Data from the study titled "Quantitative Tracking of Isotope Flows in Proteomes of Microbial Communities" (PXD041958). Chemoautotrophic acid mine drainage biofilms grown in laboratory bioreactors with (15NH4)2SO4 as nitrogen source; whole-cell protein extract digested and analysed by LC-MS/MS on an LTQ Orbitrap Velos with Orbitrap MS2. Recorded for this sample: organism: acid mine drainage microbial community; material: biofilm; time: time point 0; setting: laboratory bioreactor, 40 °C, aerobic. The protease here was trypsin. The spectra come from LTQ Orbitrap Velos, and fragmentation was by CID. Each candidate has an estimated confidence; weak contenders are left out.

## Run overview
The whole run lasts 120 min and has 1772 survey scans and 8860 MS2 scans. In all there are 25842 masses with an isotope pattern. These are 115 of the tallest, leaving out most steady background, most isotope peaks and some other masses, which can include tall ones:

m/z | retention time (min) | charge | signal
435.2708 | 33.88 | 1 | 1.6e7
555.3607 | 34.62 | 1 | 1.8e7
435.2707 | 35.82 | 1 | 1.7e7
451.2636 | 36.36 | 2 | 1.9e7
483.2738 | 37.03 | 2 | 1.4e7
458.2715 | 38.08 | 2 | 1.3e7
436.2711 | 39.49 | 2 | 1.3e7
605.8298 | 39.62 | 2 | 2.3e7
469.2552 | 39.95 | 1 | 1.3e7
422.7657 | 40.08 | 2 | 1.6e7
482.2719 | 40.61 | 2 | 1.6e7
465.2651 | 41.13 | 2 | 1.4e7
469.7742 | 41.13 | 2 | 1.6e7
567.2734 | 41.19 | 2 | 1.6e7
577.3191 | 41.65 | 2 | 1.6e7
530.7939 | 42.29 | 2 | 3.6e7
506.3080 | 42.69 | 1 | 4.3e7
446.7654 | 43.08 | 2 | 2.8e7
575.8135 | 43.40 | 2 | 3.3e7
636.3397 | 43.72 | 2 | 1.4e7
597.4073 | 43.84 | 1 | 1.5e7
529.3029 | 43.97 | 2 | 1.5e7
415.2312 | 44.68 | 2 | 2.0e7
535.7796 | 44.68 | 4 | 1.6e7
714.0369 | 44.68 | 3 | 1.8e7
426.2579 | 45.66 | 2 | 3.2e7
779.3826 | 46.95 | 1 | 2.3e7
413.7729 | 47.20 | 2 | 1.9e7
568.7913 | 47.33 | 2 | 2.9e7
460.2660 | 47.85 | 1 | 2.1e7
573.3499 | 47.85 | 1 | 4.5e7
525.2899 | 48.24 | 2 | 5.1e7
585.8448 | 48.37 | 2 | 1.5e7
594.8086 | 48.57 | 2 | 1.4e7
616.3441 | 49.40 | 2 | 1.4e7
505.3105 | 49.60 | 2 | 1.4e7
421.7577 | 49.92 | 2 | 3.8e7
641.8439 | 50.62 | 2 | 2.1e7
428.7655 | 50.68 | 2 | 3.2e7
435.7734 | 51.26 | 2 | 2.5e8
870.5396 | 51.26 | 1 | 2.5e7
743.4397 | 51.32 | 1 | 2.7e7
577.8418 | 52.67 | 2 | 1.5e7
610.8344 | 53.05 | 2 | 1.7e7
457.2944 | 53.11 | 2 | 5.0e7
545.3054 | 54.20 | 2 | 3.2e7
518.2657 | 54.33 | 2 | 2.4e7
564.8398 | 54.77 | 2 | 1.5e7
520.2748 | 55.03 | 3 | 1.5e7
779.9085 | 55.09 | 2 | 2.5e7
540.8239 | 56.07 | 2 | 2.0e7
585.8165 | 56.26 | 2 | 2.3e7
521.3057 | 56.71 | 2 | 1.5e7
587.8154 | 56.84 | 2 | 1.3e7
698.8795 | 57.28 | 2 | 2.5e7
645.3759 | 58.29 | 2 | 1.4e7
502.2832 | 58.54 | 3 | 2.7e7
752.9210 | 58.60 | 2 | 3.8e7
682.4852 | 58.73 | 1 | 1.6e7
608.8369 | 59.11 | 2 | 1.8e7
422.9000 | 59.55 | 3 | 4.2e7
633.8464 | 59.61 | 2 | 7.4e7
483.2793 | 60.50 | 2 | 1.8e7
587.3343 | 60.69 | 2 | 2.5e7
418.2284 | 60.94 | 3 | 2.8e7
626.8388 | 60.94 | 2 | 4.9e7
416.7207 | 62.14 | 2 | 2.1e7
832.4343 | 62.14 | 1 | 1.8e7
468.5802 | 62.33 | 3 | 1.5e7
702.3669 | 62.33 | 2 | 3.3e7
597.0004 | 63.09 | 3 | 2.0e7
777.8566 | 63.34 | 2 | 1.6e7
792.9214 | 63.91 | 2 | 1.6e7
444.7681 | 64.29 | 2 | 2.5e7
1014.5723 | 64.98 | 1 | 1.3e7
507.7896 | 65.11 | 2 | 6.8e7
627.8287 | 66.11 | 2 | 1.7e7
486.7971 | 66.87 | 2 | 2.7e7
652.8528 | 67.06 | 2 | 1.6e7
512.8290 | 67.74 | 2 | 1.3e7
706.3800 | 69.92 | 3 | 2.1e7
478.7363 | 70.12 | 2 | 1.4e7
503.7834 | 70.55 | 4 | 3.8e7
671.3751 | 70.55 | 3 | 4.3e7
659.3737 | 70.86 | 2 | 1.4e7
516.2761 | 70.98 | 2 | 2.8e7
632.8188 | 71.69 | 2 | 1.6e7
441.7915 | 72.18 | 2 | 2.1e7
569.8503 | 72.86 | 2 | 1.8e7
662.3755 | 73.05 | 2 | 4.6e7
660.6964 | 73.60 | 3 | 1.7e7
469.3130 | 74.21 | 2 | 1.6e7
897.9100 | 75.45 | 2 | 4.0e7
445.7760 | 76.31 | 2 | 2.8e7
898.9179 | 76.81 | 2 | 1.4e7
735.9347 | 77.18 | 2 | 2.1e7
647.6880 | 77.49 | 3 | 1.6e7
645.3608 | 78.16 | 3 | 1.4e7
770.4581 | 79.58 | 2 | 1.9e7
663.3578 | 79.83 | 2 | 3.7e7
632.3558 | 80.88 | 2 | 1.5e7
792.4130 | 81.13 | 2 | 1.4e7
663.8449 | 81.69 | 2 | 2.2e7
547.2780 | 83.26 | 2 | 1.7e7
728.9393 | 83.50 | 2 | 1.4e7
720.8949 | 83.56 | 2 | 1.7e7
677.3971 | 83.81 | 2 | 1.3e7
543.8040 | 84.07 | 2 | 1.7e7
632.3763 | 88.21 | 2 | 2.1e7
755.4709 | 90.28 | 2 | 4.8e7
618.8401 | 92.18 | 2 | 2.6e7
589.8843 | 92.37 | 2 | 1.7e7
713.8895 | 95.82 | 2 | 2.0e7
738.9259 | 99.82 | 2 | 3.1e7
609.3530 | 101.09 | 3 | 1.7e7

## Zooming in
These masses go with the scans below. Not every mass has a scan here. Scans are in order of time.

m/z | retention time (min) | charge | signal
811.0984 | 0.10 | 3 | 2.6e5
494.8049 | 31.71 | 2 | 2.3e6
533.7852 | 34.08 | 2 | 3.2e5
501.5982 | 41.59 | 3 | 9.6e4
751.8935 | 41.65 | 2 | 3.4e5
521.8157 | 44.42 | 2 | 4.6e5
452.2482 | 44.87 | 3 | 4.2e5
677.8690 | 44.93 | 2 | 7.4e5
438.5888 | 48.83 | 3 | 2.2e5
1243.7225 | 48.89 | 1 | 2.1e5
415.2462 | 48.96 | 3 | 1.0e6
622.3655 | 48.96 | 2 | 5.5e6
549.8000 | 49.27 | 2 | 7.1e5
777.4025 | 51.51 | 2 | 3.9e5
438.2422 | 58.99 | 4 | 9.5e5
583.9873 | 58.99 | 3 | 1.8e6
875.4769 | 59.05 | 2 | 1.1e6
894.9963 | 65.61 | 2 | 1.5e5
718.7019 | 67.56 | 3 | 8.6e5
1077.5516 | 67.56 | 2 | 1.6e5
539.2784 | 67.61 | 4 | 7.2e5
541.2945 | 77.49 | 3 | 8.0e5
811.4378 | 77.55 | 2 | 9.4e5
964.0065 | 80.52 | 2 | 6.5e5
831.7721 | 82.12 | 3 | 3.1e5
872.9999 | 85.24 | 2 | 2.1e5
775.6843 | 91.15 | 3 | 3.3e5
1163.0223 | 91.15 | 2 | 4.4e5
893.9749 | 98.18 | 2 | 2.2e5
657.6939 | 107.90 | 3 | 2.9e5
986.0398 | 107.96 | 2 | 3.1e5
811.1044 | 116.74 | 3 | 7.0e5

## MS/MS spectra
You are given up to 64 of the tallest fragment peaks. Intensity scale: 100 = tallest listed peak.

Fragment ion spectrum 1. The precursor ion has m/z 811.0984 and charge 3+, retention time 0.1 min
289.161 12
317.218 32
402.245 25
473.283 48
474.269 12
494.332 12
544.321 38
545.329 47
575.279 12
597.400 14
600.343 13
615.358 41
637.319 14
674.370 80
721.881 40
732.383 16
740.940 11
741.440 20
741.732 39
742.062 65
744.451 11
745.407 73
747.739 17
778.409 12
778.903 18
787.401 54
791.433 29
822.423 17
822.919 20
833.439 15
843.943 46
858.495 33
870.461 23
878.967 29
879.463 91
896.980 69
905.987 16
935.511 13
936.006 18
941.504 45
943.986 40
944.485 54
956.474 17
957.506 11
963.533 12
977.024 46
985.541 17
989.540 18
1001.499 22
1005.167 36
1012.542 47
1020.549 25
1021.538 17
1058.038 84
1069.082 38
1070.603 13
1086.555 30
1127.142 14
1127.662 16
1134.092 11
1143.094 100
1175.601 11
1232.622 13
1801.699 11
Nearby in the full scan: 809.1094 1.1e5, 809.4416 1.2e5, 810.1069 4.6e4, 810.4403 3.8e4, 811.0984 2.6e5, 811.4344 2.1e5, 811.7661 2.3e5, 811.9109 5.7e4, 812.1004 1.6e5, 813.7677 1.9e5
Assignments:
- 317.218: y3
- 545.329: y5
- 674.370: y6
- 745.407: y7
- 858.495: y8
- 989.540: y9
- 1175.601: y11
- 1232.622: y12
- 985.541: b9
- 600.343: b11++
- 721.881: b14++
- 787.401: b15++
- 843.943: b16++
- 879.463: b17++
- 943.986: b18++
- 1001.499: b19++
- 1058.038: b20++
- 1086.555: b21++
- 1143.094: b22++
- 778.409: b15-H2O++
- 870.461: b17-H2O++
- 1134.092: b22-H2O++
- 778.903: b15-H2O++ iso1
- 944.485: b18++ iso1
Best match: KAMLEDIAILTGGQ[Deamidated]MIAEDLGLK (very likely, 95%)

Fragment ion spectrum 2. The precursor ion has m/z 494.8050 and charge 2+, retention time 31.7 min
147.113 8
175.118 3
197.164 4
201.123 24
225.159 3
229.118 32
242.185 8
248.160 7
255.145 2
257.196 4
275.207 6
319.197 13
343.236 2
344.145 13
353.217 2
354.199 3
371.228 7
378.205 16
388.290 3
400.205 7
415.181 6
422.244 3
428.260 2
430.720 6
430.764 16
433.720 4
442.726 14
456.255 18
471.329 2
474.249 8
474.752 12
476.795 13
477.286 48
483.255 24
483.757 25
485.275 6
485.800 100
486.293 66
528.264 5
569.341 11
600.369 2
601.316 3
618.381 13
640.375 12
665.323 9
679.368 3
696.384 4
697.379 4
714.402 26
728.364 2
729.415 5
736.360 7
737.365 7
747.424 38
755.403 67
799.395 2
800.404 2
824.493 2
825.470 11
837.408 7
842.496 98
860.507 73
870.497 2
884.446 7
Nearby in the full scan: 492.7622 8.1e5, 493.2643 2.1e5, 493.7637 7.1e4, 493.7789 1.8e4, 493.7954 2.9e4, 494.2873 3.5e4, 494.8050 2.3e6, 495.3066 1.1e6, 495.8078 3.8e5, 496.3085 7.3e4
Assignments:
- 147.113: y1
- 275.207: y2
- 388.290: y3
- 618.381: y5
- 747.424: y6
- 860.507: y7
- 242.185: b2
- 371.228: b3
- 601.316: b5
- 714.402: b6
- 842.496: b7
- 257.196: y2-H2O
- 471.329: y4-H2O
- 600.369: y5-H2O
- 729.415: y6-H2O
- 422.244: y7-NH3++
- 225.159: b2-NH3
- 353.217: b3-H2O
- 354.199: b3-NH3
- 697.379: b6-NH3
- 824.493: b7-H2O
- 825.470: b7-NH3
- 343.236: a3
- 485.800: precursor-H2O++
- 486.293: precursor-NH3++
Best match: KLEETLKK (likely, 80%); another sequence or form (long shot, 20%)

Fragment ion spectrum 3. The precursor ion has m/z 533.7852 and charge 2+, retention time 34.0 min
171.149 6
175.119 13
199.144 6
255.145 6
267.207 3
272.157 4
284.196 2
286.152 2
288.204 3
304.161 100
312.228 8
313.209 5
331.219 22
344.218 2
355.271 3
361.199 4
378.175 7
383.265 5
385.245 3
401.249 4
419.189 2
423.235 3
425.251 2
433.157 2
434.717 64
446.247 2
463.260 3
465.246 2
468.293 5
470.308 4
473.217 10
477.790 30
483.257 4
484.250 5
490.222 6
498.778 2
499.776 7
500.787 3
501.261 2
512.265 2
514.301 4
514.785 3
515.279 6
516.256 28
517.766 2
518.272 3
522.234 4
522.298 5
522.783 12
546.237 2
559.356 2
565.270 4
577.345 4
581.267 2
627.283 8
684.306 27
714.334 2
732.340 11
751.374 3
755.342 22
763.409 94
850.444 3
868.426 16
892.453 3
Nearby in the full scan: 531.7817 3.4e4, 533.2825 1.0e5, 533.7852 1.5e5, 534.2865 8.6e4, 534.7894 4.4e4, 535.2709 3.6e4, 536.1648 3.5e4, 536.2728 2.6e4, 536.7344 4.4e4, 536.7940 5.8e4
Assignments:
- 175.119: y1
- 304.161: y2
- 419.189: y3
- 490.222: y4
- 627.283: y5
- 684.306: y6
- 755.342: y7
- 378.175: y7++
- 868.426: y8
- 434.717: y8++
- 484.250: y9++
- 199.144: b2
- 312.228: b3
- 383.265: b4
- 577.345: b6
- 763.409: b8
- 892.453: b9
- 286.152: y2-H2O
- 171.149: a2
- 355.271: a4
- 284.196: internal VIA
Best match: VVIAGHADER (near certain, 99%)

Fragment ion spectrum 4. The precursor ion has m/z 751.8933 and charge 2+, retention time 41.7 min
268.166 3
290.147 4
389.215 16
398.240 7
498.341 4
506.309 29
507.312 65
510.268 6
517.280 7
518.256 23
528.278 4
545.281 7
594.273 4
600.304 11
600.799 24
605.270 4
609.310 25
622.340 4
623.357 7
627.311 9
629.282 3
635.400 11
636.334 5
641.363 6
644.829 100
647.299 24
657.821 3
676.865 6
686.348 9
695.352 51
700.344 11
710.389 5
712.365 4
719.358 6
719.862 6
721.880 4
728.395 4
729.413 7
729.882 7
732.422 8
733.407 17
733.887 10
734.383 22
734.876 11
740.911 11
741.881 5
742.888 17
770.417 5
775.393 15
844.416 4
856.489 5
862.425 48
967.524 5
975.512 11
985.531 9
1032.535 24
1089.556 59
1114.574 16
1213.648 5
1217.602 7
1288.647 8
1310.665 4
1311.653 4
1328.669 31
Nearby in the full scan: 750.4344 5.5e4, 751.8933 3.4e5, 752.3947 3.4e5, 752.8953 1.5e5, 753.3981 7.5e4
Assignments:
- 290.147: y2
- 389.215: y3
- 518.256: y4
- 647.299: y5
- 775.393: y6
- 862.425: y7
- 975.512: y8
- 1032.535: y9
- 1089.556: y10
- 545.281: y10++
- 1217.602: y11
- 609.310: y11++
- 1288.647: y12
- 644.829: y12++
- 695.352: y13++
- 528.278: b6
- 641.363: b7
- 728.395: b8
- 856.489: b9
- 985.531: b10
- 1114.574: b11
- 1213.648: b12
- 1328.669: b13
- 844.416: y7-H2O
- 600.304: y11-H2O++
- 600.799: y11-NH3++
- 686.348: y13-H2O++
- 268.166: b3-H2O
- 510.268: b6-H2O
- 623.357: b7-H2O
- 710.389: b8-H2O
- 967.524: b10-H2O
- 1310.665: b13-H2O
- 1311.653: b13-NH3
- 742.888: precursor-H2O++
Best match: ITAQGGLSKEEVDR (near certain, 99%)

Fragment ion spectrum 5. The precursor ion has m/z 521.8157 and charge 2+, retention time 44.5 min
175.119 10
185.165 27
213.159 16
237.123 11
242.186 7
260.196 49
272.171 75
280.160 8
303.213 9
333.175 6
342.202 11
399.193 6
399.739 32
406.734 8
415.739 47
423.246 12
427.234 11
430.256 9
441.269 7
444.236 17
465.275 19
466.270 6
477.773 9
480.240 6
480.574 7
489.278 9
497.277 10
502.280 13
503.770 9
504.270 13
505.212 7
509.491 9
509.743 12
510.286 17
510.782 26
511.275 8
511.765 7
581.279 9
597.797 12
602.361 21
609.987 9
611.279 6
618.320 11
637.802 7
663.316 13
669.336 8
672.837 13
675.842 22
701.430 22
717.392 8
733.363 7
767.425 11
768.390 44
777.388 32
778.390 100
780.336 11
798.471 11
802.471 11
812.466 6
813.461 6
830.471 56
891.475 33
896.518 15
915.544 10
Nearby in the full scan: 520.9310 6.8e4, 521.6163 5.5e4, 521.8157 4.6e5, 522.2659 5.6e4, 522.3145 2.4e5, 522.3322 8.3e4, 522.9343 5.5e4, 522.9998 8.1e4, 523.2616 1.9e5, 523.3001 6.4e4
Assignments:
- 333.175: y3
- 489.278: y4
- 602.361: y5
- 701.430: y6
- 830.471: y7
- 415.739: y7++
- 465.275: y8++
- 213.159: b2
- 342.202: b3
- 441.269: b4
- 896.518: b8
- 812.466: y7-H2O
- 406.734: y7-H2O++
- 185.165: a2
Best match: LVEVIRGEK (near certain, 98%)

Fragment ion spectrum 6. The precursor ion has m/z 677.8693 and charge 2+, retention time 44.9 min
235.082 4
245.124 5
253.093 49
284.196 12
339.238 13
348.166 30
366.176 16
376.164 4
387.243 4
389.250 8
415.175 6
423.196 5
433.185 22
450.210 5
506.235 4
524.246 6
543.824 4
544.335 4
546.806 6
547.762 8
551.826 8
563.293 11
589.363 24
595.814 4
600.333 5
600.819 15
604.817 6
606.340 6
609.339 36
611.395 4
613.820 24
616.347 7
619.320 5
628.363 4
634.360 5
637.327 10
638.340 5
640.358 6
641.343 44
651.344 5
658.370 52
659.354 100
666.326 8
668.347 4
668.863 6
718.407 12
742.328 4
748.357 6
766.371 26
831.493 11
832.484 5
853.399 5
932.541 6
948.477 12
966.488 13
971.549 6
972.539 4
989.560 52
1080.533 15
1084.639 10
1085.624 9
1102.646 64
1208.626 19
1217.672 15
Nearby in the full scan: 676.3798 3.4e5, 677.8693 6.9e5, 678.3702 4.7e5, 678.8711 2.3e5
Assignments:
- 389.250: y3
- 589.363: y5
- 718.407: y6
- 831.493: y7
- 932.541: y8
- 989.560: y9
- 1102.646: y10
- 551.826: y10++
- 1217.672: y11
- 609.339: y11++
- 253.093: b2
- 366.176: b3
- 423.196: b4
- 524.246: b5
- 637.327: b6
- 766.371: b7
- 853.399: b8
- 966.488: b9
- 1080.533: b10
- 1208.626: b11
- 604.817: b11++
- 971.549: y9-H2O
- 972.539: y9-NH3
- 1084.639: y10-H2O
- 1085.624: y10-NH3
- 600.333: y11-H2O++
- 235.082: b2-H2O
- 348.166: b3-H2O
- 506.235: b5-H2O
- 619.320: b6-H2O
- 748.357: b7-H2O
- 948.477: b9-H2O
- 595.814: b11-H2O++
- 668.863: precursor-H2O++
Best match: HDIGTLESINKK (near certain, 99%)

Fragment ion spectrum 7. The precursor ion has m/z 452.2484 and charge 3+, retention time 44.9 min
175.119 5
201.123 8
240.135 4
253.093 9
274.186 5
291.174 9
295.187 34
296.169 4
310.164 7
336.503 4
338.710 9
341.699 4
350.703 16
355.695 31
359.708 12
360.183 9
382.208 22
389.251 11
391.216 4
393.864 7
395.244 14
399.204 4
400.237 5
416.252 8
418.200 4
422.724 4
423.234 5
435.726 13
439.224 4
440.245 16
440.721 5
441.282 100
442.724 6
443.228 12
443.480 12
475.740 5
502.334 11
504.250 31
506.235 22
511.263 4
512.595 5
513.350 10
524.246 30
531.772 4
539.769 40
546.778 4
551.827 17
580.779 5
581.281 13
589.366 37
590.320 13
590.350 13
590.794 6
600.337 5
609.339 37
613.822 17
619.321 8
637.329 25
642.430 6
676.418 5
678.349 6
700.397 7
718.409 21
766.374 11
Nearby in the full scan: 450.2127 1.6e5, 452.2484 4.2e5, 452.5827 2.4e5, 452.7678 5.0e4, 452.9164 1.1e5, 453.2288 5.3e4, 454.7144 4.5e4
Same neutral mass as scan 6, in a different charge state and at about the same time. Recurring here: scan 6's b5, b6, b7, y3, y5, y6, y10++ and y11++.
Assignments:
- 389.251: y3
- 502.334: y4
- 589.366: y5
- 295.187: y5++
- 718.409: y6
- 359.708: y6++
- 416.252: y7++
- 551.827: y10++
- 609.339: y11++
- 253.093: b2
- 524.246: b5
- 637.329: b6
- 766.374: b7
- 700.397: y6-H2O
- 350.703: y6-H2O++
- 600.337: y11-H2O++
- 506.235: b5-H2O
- 619.321: b6-H2O
- 310.164: b6-H2O++
- 418.200: b8-H2O++
Best match: HDIGTLESINKK (near certain, 99%)

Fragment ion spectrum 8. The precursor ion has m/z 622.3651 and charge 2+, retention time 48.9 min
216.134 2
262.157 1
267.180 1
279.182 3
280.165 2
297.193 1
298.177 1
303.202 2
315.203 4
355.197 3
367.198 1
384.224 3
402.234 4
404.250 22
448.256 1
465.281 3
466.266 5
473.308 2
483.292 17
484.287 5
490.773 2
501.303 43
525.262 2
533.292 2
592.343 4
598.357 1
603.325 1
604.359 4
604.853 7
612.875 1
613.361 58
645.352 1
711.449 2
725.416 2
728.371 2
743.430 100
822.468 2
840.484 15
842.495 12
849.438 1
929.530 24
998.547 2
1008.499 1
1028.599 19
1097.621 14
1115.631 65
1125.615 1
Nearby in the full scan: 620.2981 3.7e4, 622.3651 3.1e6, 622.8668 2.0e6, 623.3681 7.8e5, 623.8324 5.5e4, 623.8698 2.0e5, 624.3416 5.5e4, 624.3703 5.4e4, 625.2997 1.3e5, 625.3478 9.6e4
Assignments:
- 303.202: y3
- 404.250: y4
- 533.292: y5
- 743.430: y7
- 842.495: y8
- 929.530: y9
- 1028.599: y10
- 1115.631: y11
- 216.134: b2
- 315.203: b3
- 402.234: b4
- 501.303: b5
- 598.357: b6
- 840.484: b8
- 998.547: b10
- 1097.621: b11
- 725.416: y7-H2O
- 297.193: b3-H2O
- 298.177: b3-NH3
- 384.224: b4-H2O
- 483.292: b5-H2O
- 822.468: b8-H2O
- 490.773: b10-H2O++
- 473.308: a5
- 613.361: precursor-H2O++
Best match: KSVSVPLQ[Deamidated]TGVK (near certain, 99%)

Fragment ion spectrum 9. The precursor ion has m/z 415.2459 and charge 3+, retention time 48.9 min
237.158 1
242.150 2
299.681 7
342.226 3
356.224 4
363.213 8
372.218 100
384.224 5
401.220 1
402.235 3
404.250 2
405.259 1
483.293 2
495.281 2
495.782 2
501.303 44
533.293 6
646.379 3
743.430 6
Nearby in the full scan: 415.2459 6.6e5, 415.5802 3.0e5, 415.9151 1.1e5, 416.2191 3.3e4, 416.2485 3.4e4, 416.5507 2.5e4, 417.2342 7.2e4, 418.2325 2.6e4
The same neutral mass as scan 8, at another charge and at about the same time. Shared peaks include that scan's b4, b5, y4, y5 and y7.
Assignments:
- 404.250: y4
- 533.293: y5
- 646.379: y6
- 743.430: y7
- 372.218: y7++
- 402.235: b4
- 501.303: b5
- 299.681: b6++
- 356.224: b7++
- 363.213: y7-H2O++
- 384.224: b4-H2O
- 483.293: b5-H2O
- 242.150: b5-H2O++
Best match: KSVSVPLQ[Deamidated]TGVK (very likely, 90%)

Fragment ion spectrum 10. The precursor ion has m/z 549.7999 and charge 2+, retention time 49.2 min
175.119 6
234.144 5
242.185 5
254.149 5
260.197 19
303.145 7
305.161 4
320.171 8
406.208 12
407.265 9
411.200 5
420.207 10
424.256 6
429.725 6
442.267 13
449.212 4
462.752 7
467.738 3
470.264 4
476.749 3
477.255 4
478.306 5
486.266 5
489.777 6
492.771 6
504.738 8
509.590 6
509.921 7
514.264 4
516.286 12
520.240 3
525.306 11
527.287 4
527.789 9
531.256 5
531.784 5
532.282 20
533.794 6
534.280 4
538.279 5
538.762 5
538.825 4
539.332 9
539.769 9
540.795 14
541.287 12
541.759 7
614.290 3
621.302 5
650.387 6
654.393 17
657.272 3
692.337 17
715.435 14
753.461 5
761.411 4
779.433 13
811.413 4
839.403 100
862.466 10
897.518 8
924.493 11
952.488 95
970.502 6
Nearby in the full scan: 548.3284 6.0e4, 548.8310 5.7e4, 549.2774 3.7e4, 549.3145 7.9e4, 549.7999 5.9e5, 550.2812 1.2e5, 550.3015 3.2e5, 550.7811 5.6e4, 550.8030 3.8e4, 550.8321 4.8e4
Assignments:
- 260.197: y2
- 407.265: y3
- 478.306: y4
- 650.387: y6
- 779.433: y7
- 320.171: b2
- 449.212: b3
- 621.302: b5
- 692.337: b6
- 839.403: b7
- 420.207: b7++
- 952.488: b8
- 476.749: b8++
- 242.185: y2-H2O
- 761.411: y7-H2O
- 303.145: b2-NH3
- 411.200: b7-H2O++
- 467.738: b8-H2O++
- 811.413: a7
- 924.493: a8
- 540.795: precursor-H2O++
- 541.287: precursor-NH3++
Best match: YRQ[Deamidated]ATAFIK (near certain, 99%)

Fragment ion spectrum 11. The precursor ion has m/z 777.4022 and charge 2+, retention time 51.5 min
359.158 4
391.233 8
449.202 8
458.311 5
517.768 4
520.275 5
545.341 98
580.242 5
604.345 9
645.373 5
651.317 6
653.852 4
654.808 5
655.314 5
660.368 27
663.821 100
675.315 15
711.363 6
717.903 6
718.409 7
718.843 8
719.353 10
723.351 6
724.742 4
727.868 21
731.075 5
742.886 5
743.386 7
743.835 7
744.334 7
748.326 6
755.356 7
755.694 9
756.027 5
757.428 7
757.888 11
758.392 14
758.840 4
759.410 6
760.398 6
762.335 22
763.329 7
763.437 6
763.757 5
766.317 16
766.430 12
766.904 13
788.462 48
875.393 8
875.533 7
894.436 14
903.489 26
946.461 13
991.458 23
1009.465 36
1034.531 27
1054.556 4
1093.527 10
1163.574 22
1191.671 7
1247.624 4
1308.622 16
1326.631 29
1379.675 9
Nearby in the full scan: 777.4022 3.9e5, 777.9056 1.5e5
Assignments:
- 458.311: y4
- 545.341: y5
- 660.368: y6
- 788.462: y7
- 903.489: y8
- 1034.531: y9
- 517.768: y9++
- 1163.574: y10
- 1326.631: y11
- 663.821: y11++
- 727.868: y12++
- 391.233: b3
- 520.275: b4
- 651.317: b5
- 894.436: b7
- 1009.465: b8
- 1379.675: b12
- 1308.622: y11-H2O
- 655.314: y11-NH3++
- 719.353: y12-NH3++
- 748.326: b6-H2O
- 991.458: b8-H2O
- 359.158: internal DKD
Best match: VKYEMDKDSGLIR (near certain, 99%)

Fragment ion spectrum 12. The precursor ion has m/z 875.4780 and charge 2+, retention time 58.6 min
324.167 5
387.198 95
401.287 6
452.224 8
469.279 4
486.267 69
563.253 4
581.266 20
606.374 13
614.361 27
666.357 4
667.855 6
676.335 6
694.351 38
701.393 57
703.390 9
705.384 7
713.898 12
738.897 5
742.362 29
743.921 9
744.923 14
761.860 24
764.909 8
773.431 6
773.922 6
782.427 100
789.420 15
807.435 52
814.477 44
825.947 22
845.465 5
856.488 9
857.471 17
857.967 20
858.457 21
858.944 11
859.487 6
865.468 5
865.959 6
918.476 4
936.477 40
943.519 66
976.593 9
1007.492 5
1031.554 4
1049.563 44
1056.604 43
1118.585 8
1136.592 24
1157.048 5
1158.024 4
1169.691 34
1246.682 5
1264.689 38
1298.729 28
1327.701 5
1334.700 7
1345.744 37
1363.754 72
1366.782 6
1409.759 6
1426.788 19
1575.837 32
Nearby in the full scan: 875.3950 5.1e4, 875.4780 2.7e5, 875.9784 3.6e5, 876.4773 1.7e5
Assignments:
- 387.198: y3
- 486.267: y4
- 614.361: y5
- 701.393: y6
- 814.477: y7
- 943.519: y8
- 1056.604: y9
- 1169.691: y10
- 1298.729: y11
- 1426.788: y12
- 713.898: y12++
- 782.427: y13++
- 825.947: y14++
- 324.167: b3
- 452.224: b4
- 581.266: b5
- 694.351: b6
- 807.435: b7
- 936.477: b8
- 1049.563: b9
- 1136.592: b10
- 1264.689: b11
- 1363.754: b12
- 1575.837: b14
- 1409.759: y12-NH3
- 705.384: y12-NH3++
- 563.253: b5-H2O
- 676.335: b6-H2O
- 789.420: b7-H2O
- 1031.554: b9-H2O
- 1118.585: b10-H2O
- 1246.682: b11-H2O
- 1345.744: b12-H2O
- 666.357: a6
Best match: VSHQELIELSKVPDR (near certain, 99%)

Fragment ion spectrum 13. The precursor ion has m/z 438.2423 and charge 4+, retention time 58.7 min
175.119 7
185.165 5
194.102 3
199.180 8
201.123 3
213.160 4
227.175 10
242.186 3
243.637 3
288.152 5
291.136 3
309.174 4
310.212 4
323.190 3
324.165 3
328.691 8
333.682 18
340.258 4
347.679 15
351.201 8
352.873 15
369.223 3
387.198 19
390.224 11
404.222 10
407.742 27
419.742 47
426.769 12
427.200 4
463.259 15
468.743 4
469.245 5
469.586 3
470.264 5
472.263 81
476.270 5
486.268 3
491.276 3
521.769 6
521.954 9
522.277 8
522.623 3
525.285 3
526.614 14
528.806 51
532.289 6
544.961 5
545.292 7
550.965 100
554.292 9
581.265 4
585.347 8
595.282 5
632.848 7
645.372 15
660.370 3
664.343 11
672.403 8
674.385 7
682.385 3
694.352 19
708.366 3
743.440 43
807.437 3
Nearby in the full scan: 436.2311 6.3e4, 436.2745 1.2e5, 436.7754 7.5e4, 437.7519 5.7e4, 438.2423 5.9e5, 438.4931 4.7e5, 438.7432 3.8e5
Same neutral mass as scan 12, in a different charge state and at about the same time. Recurring here: that scan's b3, b5, b6, b7, y3 and y4.
Assignments:
- 175.119: y1
- 387.198: y3
- 194.102: y3++
- 486.268: y4
- 243.637: y4++
- 351.201: y6++
- 407.742: y7++
- 472.263: y8++
- 528.806: y9++
- 352.873: y9+++
- 585.347: y10++
- 476.270: y12+++
- 521.954: y13+++
- 550.965: y14+++
- 324.165: b3
- 581.265: b5
- 291.136: b5++
- 694.352: b6
- 347.679: b6++
- 807.437: b7
- 404.222: b7++
- 468.743: b8++
- 525.285: b9++
- 632.848: b11++
- 682.385: b12++
- 469.245: y4-NH3
- 463.259: y8-H2O++
- 199.180: internal LI-CO
- 201.123: internal LS
- 227.175: internal LI
Best match: VSHQELIELSKVPDR (near certain, 99%)

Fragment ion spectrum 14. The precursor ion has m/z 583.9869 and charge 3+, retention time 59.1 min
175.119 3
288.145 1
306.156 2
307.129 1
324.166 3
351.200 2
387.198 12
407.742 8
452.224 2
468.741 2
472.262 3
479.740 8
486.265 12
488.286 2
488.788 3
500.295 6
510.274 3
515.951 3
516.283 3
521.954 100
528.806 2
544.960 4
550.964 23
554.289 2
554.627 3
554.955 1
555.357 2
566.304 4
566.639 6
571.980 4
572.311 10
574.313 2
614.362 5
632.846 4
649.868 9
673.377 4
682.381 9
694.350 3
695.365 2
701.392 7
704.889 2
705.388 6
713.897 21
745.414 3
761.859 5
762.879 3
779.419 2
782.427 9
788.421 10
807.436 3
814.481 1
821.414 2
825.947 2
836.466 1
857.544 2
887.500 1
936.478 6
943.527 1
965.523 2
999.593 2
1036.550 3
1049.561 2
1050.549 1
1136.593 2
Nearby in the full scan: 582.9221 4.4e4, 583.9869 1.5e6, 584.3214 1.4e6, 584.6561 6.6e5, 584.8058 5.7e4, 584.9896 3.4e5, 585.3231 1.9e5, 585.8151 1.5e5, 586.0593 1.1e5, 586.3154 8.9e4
The same neutral mass as scan 13, at another charge and at about the same time. Shared peaks include scan 13's y3, y4, y6++, y7++, y8++, y9++, y13+++ and y14+++.
Assignments:
- 175.119: y1
- 387.198: y3
- 486.265: y4
- 614.362: y5
- 701.392: y6
- 351.200: y6++
- 814.481: y7
- 407.742: y7++
- 943.527: y8
- 472.262: y8++
- 528.806: y9++
- 649.868: y11++
- 713.897: y12++
- 782.427: y13++
- 521.954: y13+++
- 825.947: y14++
- 550.964: y14+++
- 324.166: b3
- 452.224: b4
- 694.350: b6
- 807.436: b7
- 936.478: b8
- 468.741: b8++
- 1049.561: b9
- 1136.593: b10
- 632.846: b11++
- 682.381: b12++
- 788.421: b14++
- 704.889: y12-H2O++
- 705.388: y12-NH3++
- 306.156: b3-H2O
- 516.283: b9-H2O++
- 673.377: b12-H2O++
- 779.419: b14-H2O++
Best match: VSHQELIELSKVPDR (near certain, 99%)

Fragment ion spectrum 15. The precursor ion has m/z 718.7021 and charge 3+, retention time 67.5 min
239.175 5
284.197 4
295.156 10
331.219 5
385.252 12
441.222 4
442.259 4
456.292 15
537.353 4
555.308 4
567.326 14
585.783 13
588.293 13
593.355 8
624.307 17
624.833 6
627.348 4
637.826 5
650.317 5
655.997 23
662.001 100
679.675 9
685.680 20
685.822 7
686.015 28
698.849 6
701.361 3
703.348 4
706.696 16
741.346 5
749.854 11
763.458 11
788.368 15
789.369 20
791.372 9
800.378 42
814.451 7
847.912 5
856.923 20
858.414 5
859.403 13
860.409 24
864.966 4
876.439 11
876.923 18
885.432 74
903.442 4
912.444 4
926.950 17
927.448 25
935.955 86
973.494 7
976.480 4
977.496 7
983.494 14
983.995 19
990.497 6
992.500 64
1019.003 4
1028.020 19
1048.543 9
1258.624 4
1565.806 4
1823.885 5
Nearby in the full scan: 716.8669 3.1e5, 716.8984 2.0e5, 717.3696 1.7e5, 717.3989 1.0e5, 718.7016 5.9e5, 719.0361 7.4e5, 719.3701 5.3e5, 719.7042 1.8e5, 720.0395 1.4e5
Assignments:
- 331.219: y2
- 295.156: y4++
- 585.783: y8++
- 685.822: y10++
- 749.854: y11++
- 800.378: y12++
- 856.923: y13++
- 885.432: y14++
- 935.955: y15++
- 624.307: y15+++
- 992.500: y16++
- 662.001: y16+++
- 1028.020: y17++
- 685.680: y17+++
- 284.197: b3
- 1565.806: b14
- 847.912: b15++
- 1823.885: b16
- 912.444: b16++
- 990.497: b17++
- 741.346: y11-NH3++
- 791.372: y12-H2O++
- 876.923: y14-NH3++
- 926.950: y15-H2O++
- 927.448: y15-NH3++
- 983.494: y16-H2O++
- 983.995: y16-NH3++
- 1019.003: y17-H2O++
- 903.442: b16-H2O++
- 686.015: y17+++ iso1
Best match: VALTGLTQAEYFRDEERR (near certain, 99%)

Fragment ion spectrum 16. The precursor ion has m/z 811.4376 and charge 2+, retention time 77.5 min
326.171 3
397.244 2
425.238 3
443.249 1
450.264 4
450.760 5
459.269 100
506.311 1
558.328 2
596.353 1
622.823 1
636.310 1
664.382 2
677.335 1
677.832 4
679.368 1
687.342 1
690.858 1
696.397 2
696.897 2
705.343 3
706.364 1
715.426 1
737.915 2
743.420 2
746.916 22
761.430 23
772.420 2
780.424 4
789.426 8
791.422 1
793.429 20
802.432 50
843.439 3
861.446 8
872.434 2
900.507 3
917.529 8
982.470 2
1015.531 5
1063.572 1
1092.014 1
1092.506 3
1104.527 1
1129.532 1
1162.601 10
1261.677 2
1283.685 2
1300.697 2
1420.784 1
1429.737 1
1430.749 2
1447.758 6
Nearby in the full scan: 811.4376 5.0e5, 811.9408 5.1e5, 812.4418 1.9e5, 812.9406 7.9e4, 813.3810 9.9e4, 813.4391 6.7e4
Assignments:
- 506.311: y4
- 664.382: y6
- 761.430: y7
- 917.529: y8
- 459.269: y8++
- 696.397: y12++
- 746.916: y13++
- 443.249: b4
- 705.343: b6
- 861.446: b7
- 1015.531: b9
- 1300.697: b12
- 1447.758: b13
- 743.420: y7-H2O
- 900.507: y8-NH3
- 450.264: y8-H2O++
- 450.760: y8-NH3++
- 1162.601: y10-NH3
- 1261.677: y11-NH3
- 737.915: y13-H2O++
- 326.171: b3-H2O
- 425.238: b4-H2O
- 687.342: b6-H2O
- 843.439: b7-H2O
- 1429.737: b13-H2O
- 802.432: precursor-H2O++
- 696.897: y12++ iso1
- 1430.749: b13-H2O iso1
Best match: ETLVFDRPGTALFR (near certain, 99%)

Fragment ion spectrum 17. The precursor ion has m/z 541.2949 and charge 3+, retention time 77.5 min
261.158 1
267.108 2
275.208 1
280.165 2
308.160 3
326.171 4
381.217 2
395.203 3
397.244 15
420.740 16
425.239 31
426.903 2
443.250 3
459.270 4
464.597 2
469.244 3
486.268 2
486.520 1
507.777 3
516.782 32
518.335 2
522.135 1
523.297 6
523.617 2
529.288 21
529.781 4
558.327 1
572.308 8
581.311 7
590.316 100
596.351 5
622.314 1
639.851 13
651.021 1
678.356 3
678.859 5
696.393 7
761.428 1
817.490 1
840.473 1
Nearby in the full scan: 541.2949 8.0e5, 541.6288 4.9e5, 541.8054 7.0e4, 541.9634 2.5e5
The same neutral mass as scan 16, at another charge and at about the same time. Recurring here: scan 16's b4, y7, y8++ and y12++.
Assignments:
- 761.428: y7
- 381.217: y7++
- 459.270: y8++
- 516.782: y9++
- 639.851: y11++
- 426.903: y11+++
- 696.393: y12++
- 464.597: y12+++
- 443.250: b4
- 590.316: b5
- 507.777: y9-H2O++
- 581.311: y10-H2O++
- 326.171: b3-H2O
- 425.239: b4-H2O
- 572.308: b5-H2O
- 261.158: internal LF
Best match: ETLVFDRPGTALFR (very likely, 90%)

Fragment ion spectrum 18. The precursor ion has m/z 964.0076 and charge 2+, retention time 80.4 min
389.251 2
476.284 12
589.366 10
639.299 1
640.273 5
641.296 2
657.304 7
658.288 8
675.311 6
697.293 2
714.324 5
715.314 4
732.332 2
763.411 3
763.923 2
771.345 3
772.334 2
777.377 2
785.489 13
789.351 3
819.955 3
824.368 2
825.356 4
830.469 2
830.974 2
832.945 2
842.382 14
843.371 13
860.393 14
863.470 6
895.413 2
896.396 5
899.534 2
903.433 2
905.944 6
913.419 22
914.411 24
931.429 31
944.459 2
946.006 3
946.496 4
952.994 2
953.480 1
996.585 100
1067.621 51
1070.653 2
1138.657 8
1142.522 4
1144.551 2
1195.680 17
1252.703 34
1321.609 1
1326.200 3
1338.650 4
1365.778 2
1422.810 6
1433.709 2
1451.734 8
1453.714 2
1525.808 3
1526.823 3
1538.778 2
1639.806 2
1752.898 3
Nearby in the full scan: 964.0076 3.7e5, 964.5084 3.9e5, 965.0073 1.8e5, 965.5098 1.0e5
Assignments:
- 389.251: y3
- 476.284: y4
- 589.366: y5
- 785.489: y7
- 899.534: y8
- 996.585: y9
- 1067.621: y10
- 1138.657: y11
- 1195.680: y12
- 1252.703: y13
- 1365.778: y14
- 1422.810: y15
- 1525.808: y16
- 763.411: y16++
- 819.955: y17++
- 863.470: y18++
- 675.311: b7
- 732.332: b8
- 789.351: b9
- 860.393: b10
- 931.429: b11
- 1142.522: b13
- 1338.650: b15
- 1451.734: b16
- 1538.778: b17
- 1639.806: b18
- 1752.898: b19
- 657.304: b7-H2O
- 658.288: b7-NH3
- 714.324: b8-H2O
- 715.314: b8-NH3
- 771.345: b9-H2O
- 772.334: b9-NH3
- 842.382: b10-H2O
- 843.371: b10-NH3
- 913.419: b11-H2O
- 914.411: b11-NH3
- 1321.609: b15-NH3
- 1433.709: b16-H2O
- 903.433: a11
- 1526.823: y16 iso1
Best match: SNSLCGLGGAAPNPVLSTIR (near certain, 99%)

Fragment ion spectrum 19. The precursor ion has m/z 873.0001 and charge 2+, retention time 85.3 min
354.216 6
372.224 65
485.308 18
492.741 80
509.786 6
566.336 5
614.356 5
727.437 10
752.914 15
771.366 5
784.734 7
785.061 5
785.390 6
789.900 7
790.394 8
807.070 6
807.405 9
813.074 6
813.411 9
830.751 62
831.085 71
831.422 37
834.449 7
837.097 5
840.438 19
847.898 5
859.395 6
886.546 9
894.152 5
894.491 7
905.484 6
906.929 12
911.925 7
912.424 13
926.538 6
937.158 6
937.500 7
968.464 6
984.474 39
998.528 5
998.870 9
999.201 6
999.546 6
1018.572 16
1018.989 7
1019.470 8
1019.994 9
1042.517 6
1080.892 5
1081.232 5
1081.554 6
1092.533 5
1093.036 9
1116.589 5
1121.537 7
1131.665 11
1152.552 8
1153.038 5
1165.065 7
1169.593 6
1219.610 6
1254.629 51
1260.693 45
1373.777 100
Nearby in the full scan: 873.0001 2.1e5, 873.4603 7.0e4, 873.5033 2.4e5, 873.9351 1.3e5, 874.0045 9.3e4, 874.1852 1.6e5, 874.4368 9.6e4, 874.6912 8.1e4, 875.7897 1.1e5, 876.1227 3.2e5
Assignments:
- 372.224: y4
- 485.308: y5
- 614.356: y6
- 727.437: y7
- 834.449: b8
- 905.484: b9
- 1018.572: b10
- 509.786: b10++
- 1131.665: b11
- 566.336: b11++
- 1260.693: b12
- 1373.777: b13
- 354.216: y4-H2O
Best match: [Gln->pyro-Glu]-QLRPAVGEAILEIPAGK (very likely, 90%)

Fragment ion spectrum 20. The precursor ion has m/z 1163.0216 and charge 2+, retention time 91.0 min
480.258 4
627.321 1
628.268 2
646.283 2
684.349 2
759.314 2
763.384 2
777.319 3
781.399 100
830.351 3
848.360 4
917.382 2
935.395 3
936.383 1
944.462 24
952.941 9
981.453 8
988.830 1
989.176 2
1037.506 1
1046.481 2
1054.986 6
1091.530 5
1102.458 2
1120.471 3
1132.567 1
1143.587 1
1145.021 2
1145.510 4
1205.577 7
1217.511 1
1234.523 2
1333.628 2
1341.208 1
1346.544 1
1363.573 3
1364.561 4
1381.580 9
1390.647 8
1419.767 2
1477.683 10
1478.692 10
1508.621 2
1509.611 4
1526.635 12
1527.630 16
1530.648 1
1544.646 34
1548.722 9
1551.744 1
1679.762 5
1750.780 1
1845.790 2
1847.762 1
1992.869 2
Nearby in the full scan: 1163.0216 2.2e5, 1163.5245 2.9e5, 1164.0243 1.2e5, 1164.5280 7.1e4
Assignments:
- 480.258: y4
- 627.321: y5
- 684.349: y6
- 781.399: y7
- 944.462: y8
- 1091.530: y9
- 1205.577: y10
- 1333.628: y11
- 1390.647: y12
- 1477.683: y13
- 1548.722: y14
- 1679.762: y15
- 952.941: y18++
- 981.453: y19++
- 1054.986: y20++
- 646.283: b7
- 777.319: b8
- 848.360: b9
- 935.395: b10
- 1120.471: b12
- 1234.523: b13
- 1381.580: b14
- 1544.646: b15
- 1845.790: b18
- 1992.869: b19
- 763.384: y7-H2O
- 1046.481: y20-NH3++
- 628.268: b7-H2O
- 759.314: b8-H2O
- 830.351: b9-H2O
- 917.382: b10-H2O
- 1102.458: b12-H2O
- 1363.573: b14-H2O
- 1364.561: b14-NH3
- 1526.635: b15-H2O
- 1527.630: b15-NH3
- 1478.692: y13 iso1
Best match: TDFGPGAMASGQNFYPGFFGTR (near certain, 99%)

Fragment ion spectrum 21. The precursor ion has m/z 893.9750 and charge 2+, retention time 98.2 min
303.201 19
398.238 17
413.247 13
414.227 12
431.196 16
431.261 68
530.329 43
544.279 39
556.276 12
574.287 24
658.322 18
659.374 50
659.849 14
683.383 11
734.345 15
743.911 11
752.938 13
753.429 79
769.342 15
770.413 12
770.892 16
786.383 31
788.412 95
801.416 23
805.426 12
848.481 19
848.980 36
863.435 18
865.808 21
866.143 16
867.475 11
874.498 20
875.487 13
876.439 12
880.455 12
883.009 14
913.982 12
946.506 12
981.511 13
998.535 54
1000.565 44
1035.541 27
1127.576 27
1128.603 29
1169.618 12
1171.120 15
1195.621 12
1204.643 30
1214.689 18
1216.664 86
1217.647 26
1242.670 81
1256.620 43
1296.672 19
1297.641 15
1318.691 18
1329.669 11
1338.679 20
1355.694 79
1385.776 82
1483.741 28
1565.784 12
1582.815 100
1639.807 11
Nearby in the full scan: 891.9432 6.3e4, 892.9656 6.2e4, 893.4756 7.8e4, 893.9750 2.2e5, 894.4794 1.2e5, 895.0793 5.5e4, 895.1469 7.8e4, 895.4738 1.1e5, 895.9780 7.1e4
Assignments:
- 303.201: y3
- 431.261: y4
- 530.329: y5
- 659.374: y6
- 788.412: y7
- 1000.565: y9
- 1242.670: y11
- 801.416: y14++
- 431.196: b4
- 544.279: b5
- 658.322: b6
- 786.383: b7
- 998.535: b9
- 1127.576: b10
- 1256.620: b11
- 1355.694: b12
- 1483.741: b13
- 1582.815: b14
- 770.413: y7-H2O
- 981.511: b9-NH3
- 1565.784: b14-NH3
Best match: AIDMINQIVEEVQVGK at M+1 (near certain, 99%)

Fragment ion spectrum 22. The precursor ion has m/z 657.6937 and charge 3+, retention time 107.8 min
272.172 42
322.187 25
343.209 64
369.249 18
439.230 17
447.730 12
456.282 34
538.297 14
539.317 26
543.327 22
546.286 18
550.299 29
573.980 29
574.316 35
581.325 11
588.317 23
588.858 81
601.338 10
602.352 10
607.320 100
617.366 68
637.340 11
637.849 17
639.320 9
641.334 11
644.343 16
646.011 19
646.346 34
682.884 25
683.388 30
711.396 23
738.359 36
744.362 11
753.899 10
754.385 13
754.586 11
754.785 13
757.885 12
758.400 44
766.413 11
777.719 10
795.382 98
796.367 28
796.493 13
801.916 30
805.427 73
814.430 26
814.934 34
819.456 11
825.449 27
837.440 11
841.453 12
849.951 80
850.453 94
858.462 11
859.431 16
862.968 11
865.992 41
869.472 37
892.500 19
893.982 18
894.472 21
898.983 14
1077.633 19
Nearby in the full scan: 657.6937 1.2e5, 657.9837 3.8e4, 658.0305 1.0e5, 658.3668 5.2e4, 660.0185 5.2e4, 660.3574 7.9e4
Assignments:
- 322.187: y2
- 550.299: y4
- 607.320: y5
- 738.359: y6
- 795.382: y7
- 447.730: y8++
- 588.317: y11++
- 637.849: y12++
- 758.400: y15++
- 801.916: y16++
- 858.462: y17++
- 893.982: y18++
- 369.249: b4
- 456.282: b5
- 1077.633: b12
- 849.951: y17-NH3++
- 850.453: y17-NH3++ iso1
Best match: ALALSPGSVPALVGMGDLFR (near certain, 99%)

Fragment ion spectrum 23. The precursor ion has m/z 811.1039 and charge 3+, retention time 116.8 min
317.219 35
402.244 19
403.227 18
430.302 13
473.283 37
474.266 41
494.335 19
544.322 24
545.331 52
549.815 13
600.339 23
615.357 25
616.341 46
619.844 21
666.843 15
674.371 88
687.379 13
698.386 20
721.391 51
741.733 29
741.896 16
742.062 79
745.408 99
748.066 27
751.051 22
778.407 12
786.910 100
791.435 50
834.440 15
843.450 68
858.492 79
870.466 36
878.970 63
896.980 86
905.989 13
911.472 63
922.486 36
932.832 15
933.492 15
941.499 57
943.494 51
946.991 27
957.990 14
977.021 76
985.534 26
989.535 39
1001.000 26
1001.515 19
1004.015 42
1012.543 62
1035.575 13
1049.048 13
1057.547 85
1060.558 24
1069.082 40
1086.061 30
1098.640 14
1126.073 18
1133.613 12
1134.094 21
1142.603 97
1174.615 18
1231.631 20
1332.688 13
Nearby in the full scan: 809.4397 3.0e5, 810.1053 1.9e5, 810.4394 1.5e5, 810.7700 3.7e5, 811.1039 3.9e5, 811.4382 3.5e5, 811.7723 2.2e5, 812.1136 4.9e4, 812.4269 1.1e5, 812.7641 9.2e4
Assignments:
- 317.219: y3
- 430.302: y4
- 545.331: y5
- 674.371: y6
- 745.408: y7
- 858.492: y8
- 989.535: y9
- 1174.615: y11
- 1231.631: y12
- 1332.688: y13
- 666.843: y13++
- 985.534: b9
- 549.815: b10++
- 600.339: b11++
- 721.391: b14++
- 786.910: b15++
- 843.450: b16++
- 878.970: b17++
- 943.494: b18++
- 1001.000: b19++
- 1057.547: b20++
- 1086.061: b21++
- 1142.603: b22++
- 619.844: b12-H2O++
- 778.407: b15-NH3++
- 834.440: b16-H2O++
- 870.466: b17-NH3++
- 1134.094: b22-NH3++
Best match: KAMLEDIAILTGGQMIAEDLGLK at M+1 (near certain, 99%)

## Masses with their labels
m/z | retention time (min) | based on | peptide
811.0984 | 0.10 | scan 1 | KAMLEDIAILTGGQ[Deamidated]MIAEDLGLK
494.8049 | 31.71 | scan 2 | KLEETLKK (uncertain)
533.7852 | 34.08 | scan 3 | VVIAGHADER
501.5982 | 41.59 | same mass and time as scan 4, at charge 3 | ITAQGGLSKEEVDR
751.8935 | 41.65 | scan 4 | ITAQGGLSKEEVDR
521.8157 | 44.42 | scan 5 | LVEVIRGEK
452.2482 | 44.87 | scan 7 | HDIGTLESINKK
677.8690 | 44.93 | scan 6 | HDIGTLESINKK
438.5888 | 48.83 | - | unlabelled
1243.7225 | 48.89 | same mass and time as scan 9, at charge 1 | KSVSVPLQ[Deamidated]TGVK
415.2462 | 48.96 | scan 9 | KSVSVPLQ[Deamidated]TGVK
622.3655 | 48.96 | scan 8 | KSVSVPLQ[Deamidated]TGVK
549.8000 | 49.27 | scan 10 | YRQ[Deamidated]ATAFIK
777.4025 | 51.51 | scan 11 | VKYEMDKDSGLIR
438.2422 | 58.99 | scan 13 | VSHQELIELSKVPDR
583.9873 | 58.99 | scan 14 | VSHQELIELSKVPDR
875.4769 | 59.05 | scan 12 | VSHQELIELSKVPDR
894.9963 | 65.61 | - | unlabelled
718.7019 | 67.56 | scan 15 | VALTGLTQAEYFRDEERR
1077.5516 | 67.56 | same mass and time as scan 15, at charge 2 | VALTGLTQAEYFRDEERR
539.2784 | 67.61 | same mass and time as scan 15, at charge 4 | VALTGLTQAEYFRDEERR
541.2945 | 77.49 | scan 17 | ETLVFDRPGTALFR
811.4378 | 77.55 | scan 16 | ETLVFDRPGTALFR
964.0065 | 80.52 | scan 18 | SNSLCGLGGAAPNPVLSTIR
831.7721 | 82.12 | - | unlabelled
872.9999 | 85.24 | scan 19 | [Gln->pyro-Glu]-QLRPAVGEAILEIPAGK
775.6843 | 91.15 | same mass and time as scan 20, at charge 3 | TDFGPGAMASGQNFYPGFFGTR
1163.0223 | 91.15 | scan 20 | TDFGPGAMASGQNFYPGFFGTR
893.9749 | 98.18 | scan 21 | AIDMINQIVEEVQVGK at M+1
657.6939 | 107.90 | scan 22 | ALALSPGSVPALVGMGDLFR
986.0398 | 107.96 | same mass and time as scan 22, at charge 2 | ALALSPGSVPALVGMGDLFR
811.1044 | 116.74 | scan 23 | KAMLEDIAILTGGQMIAEDLGLK at M+1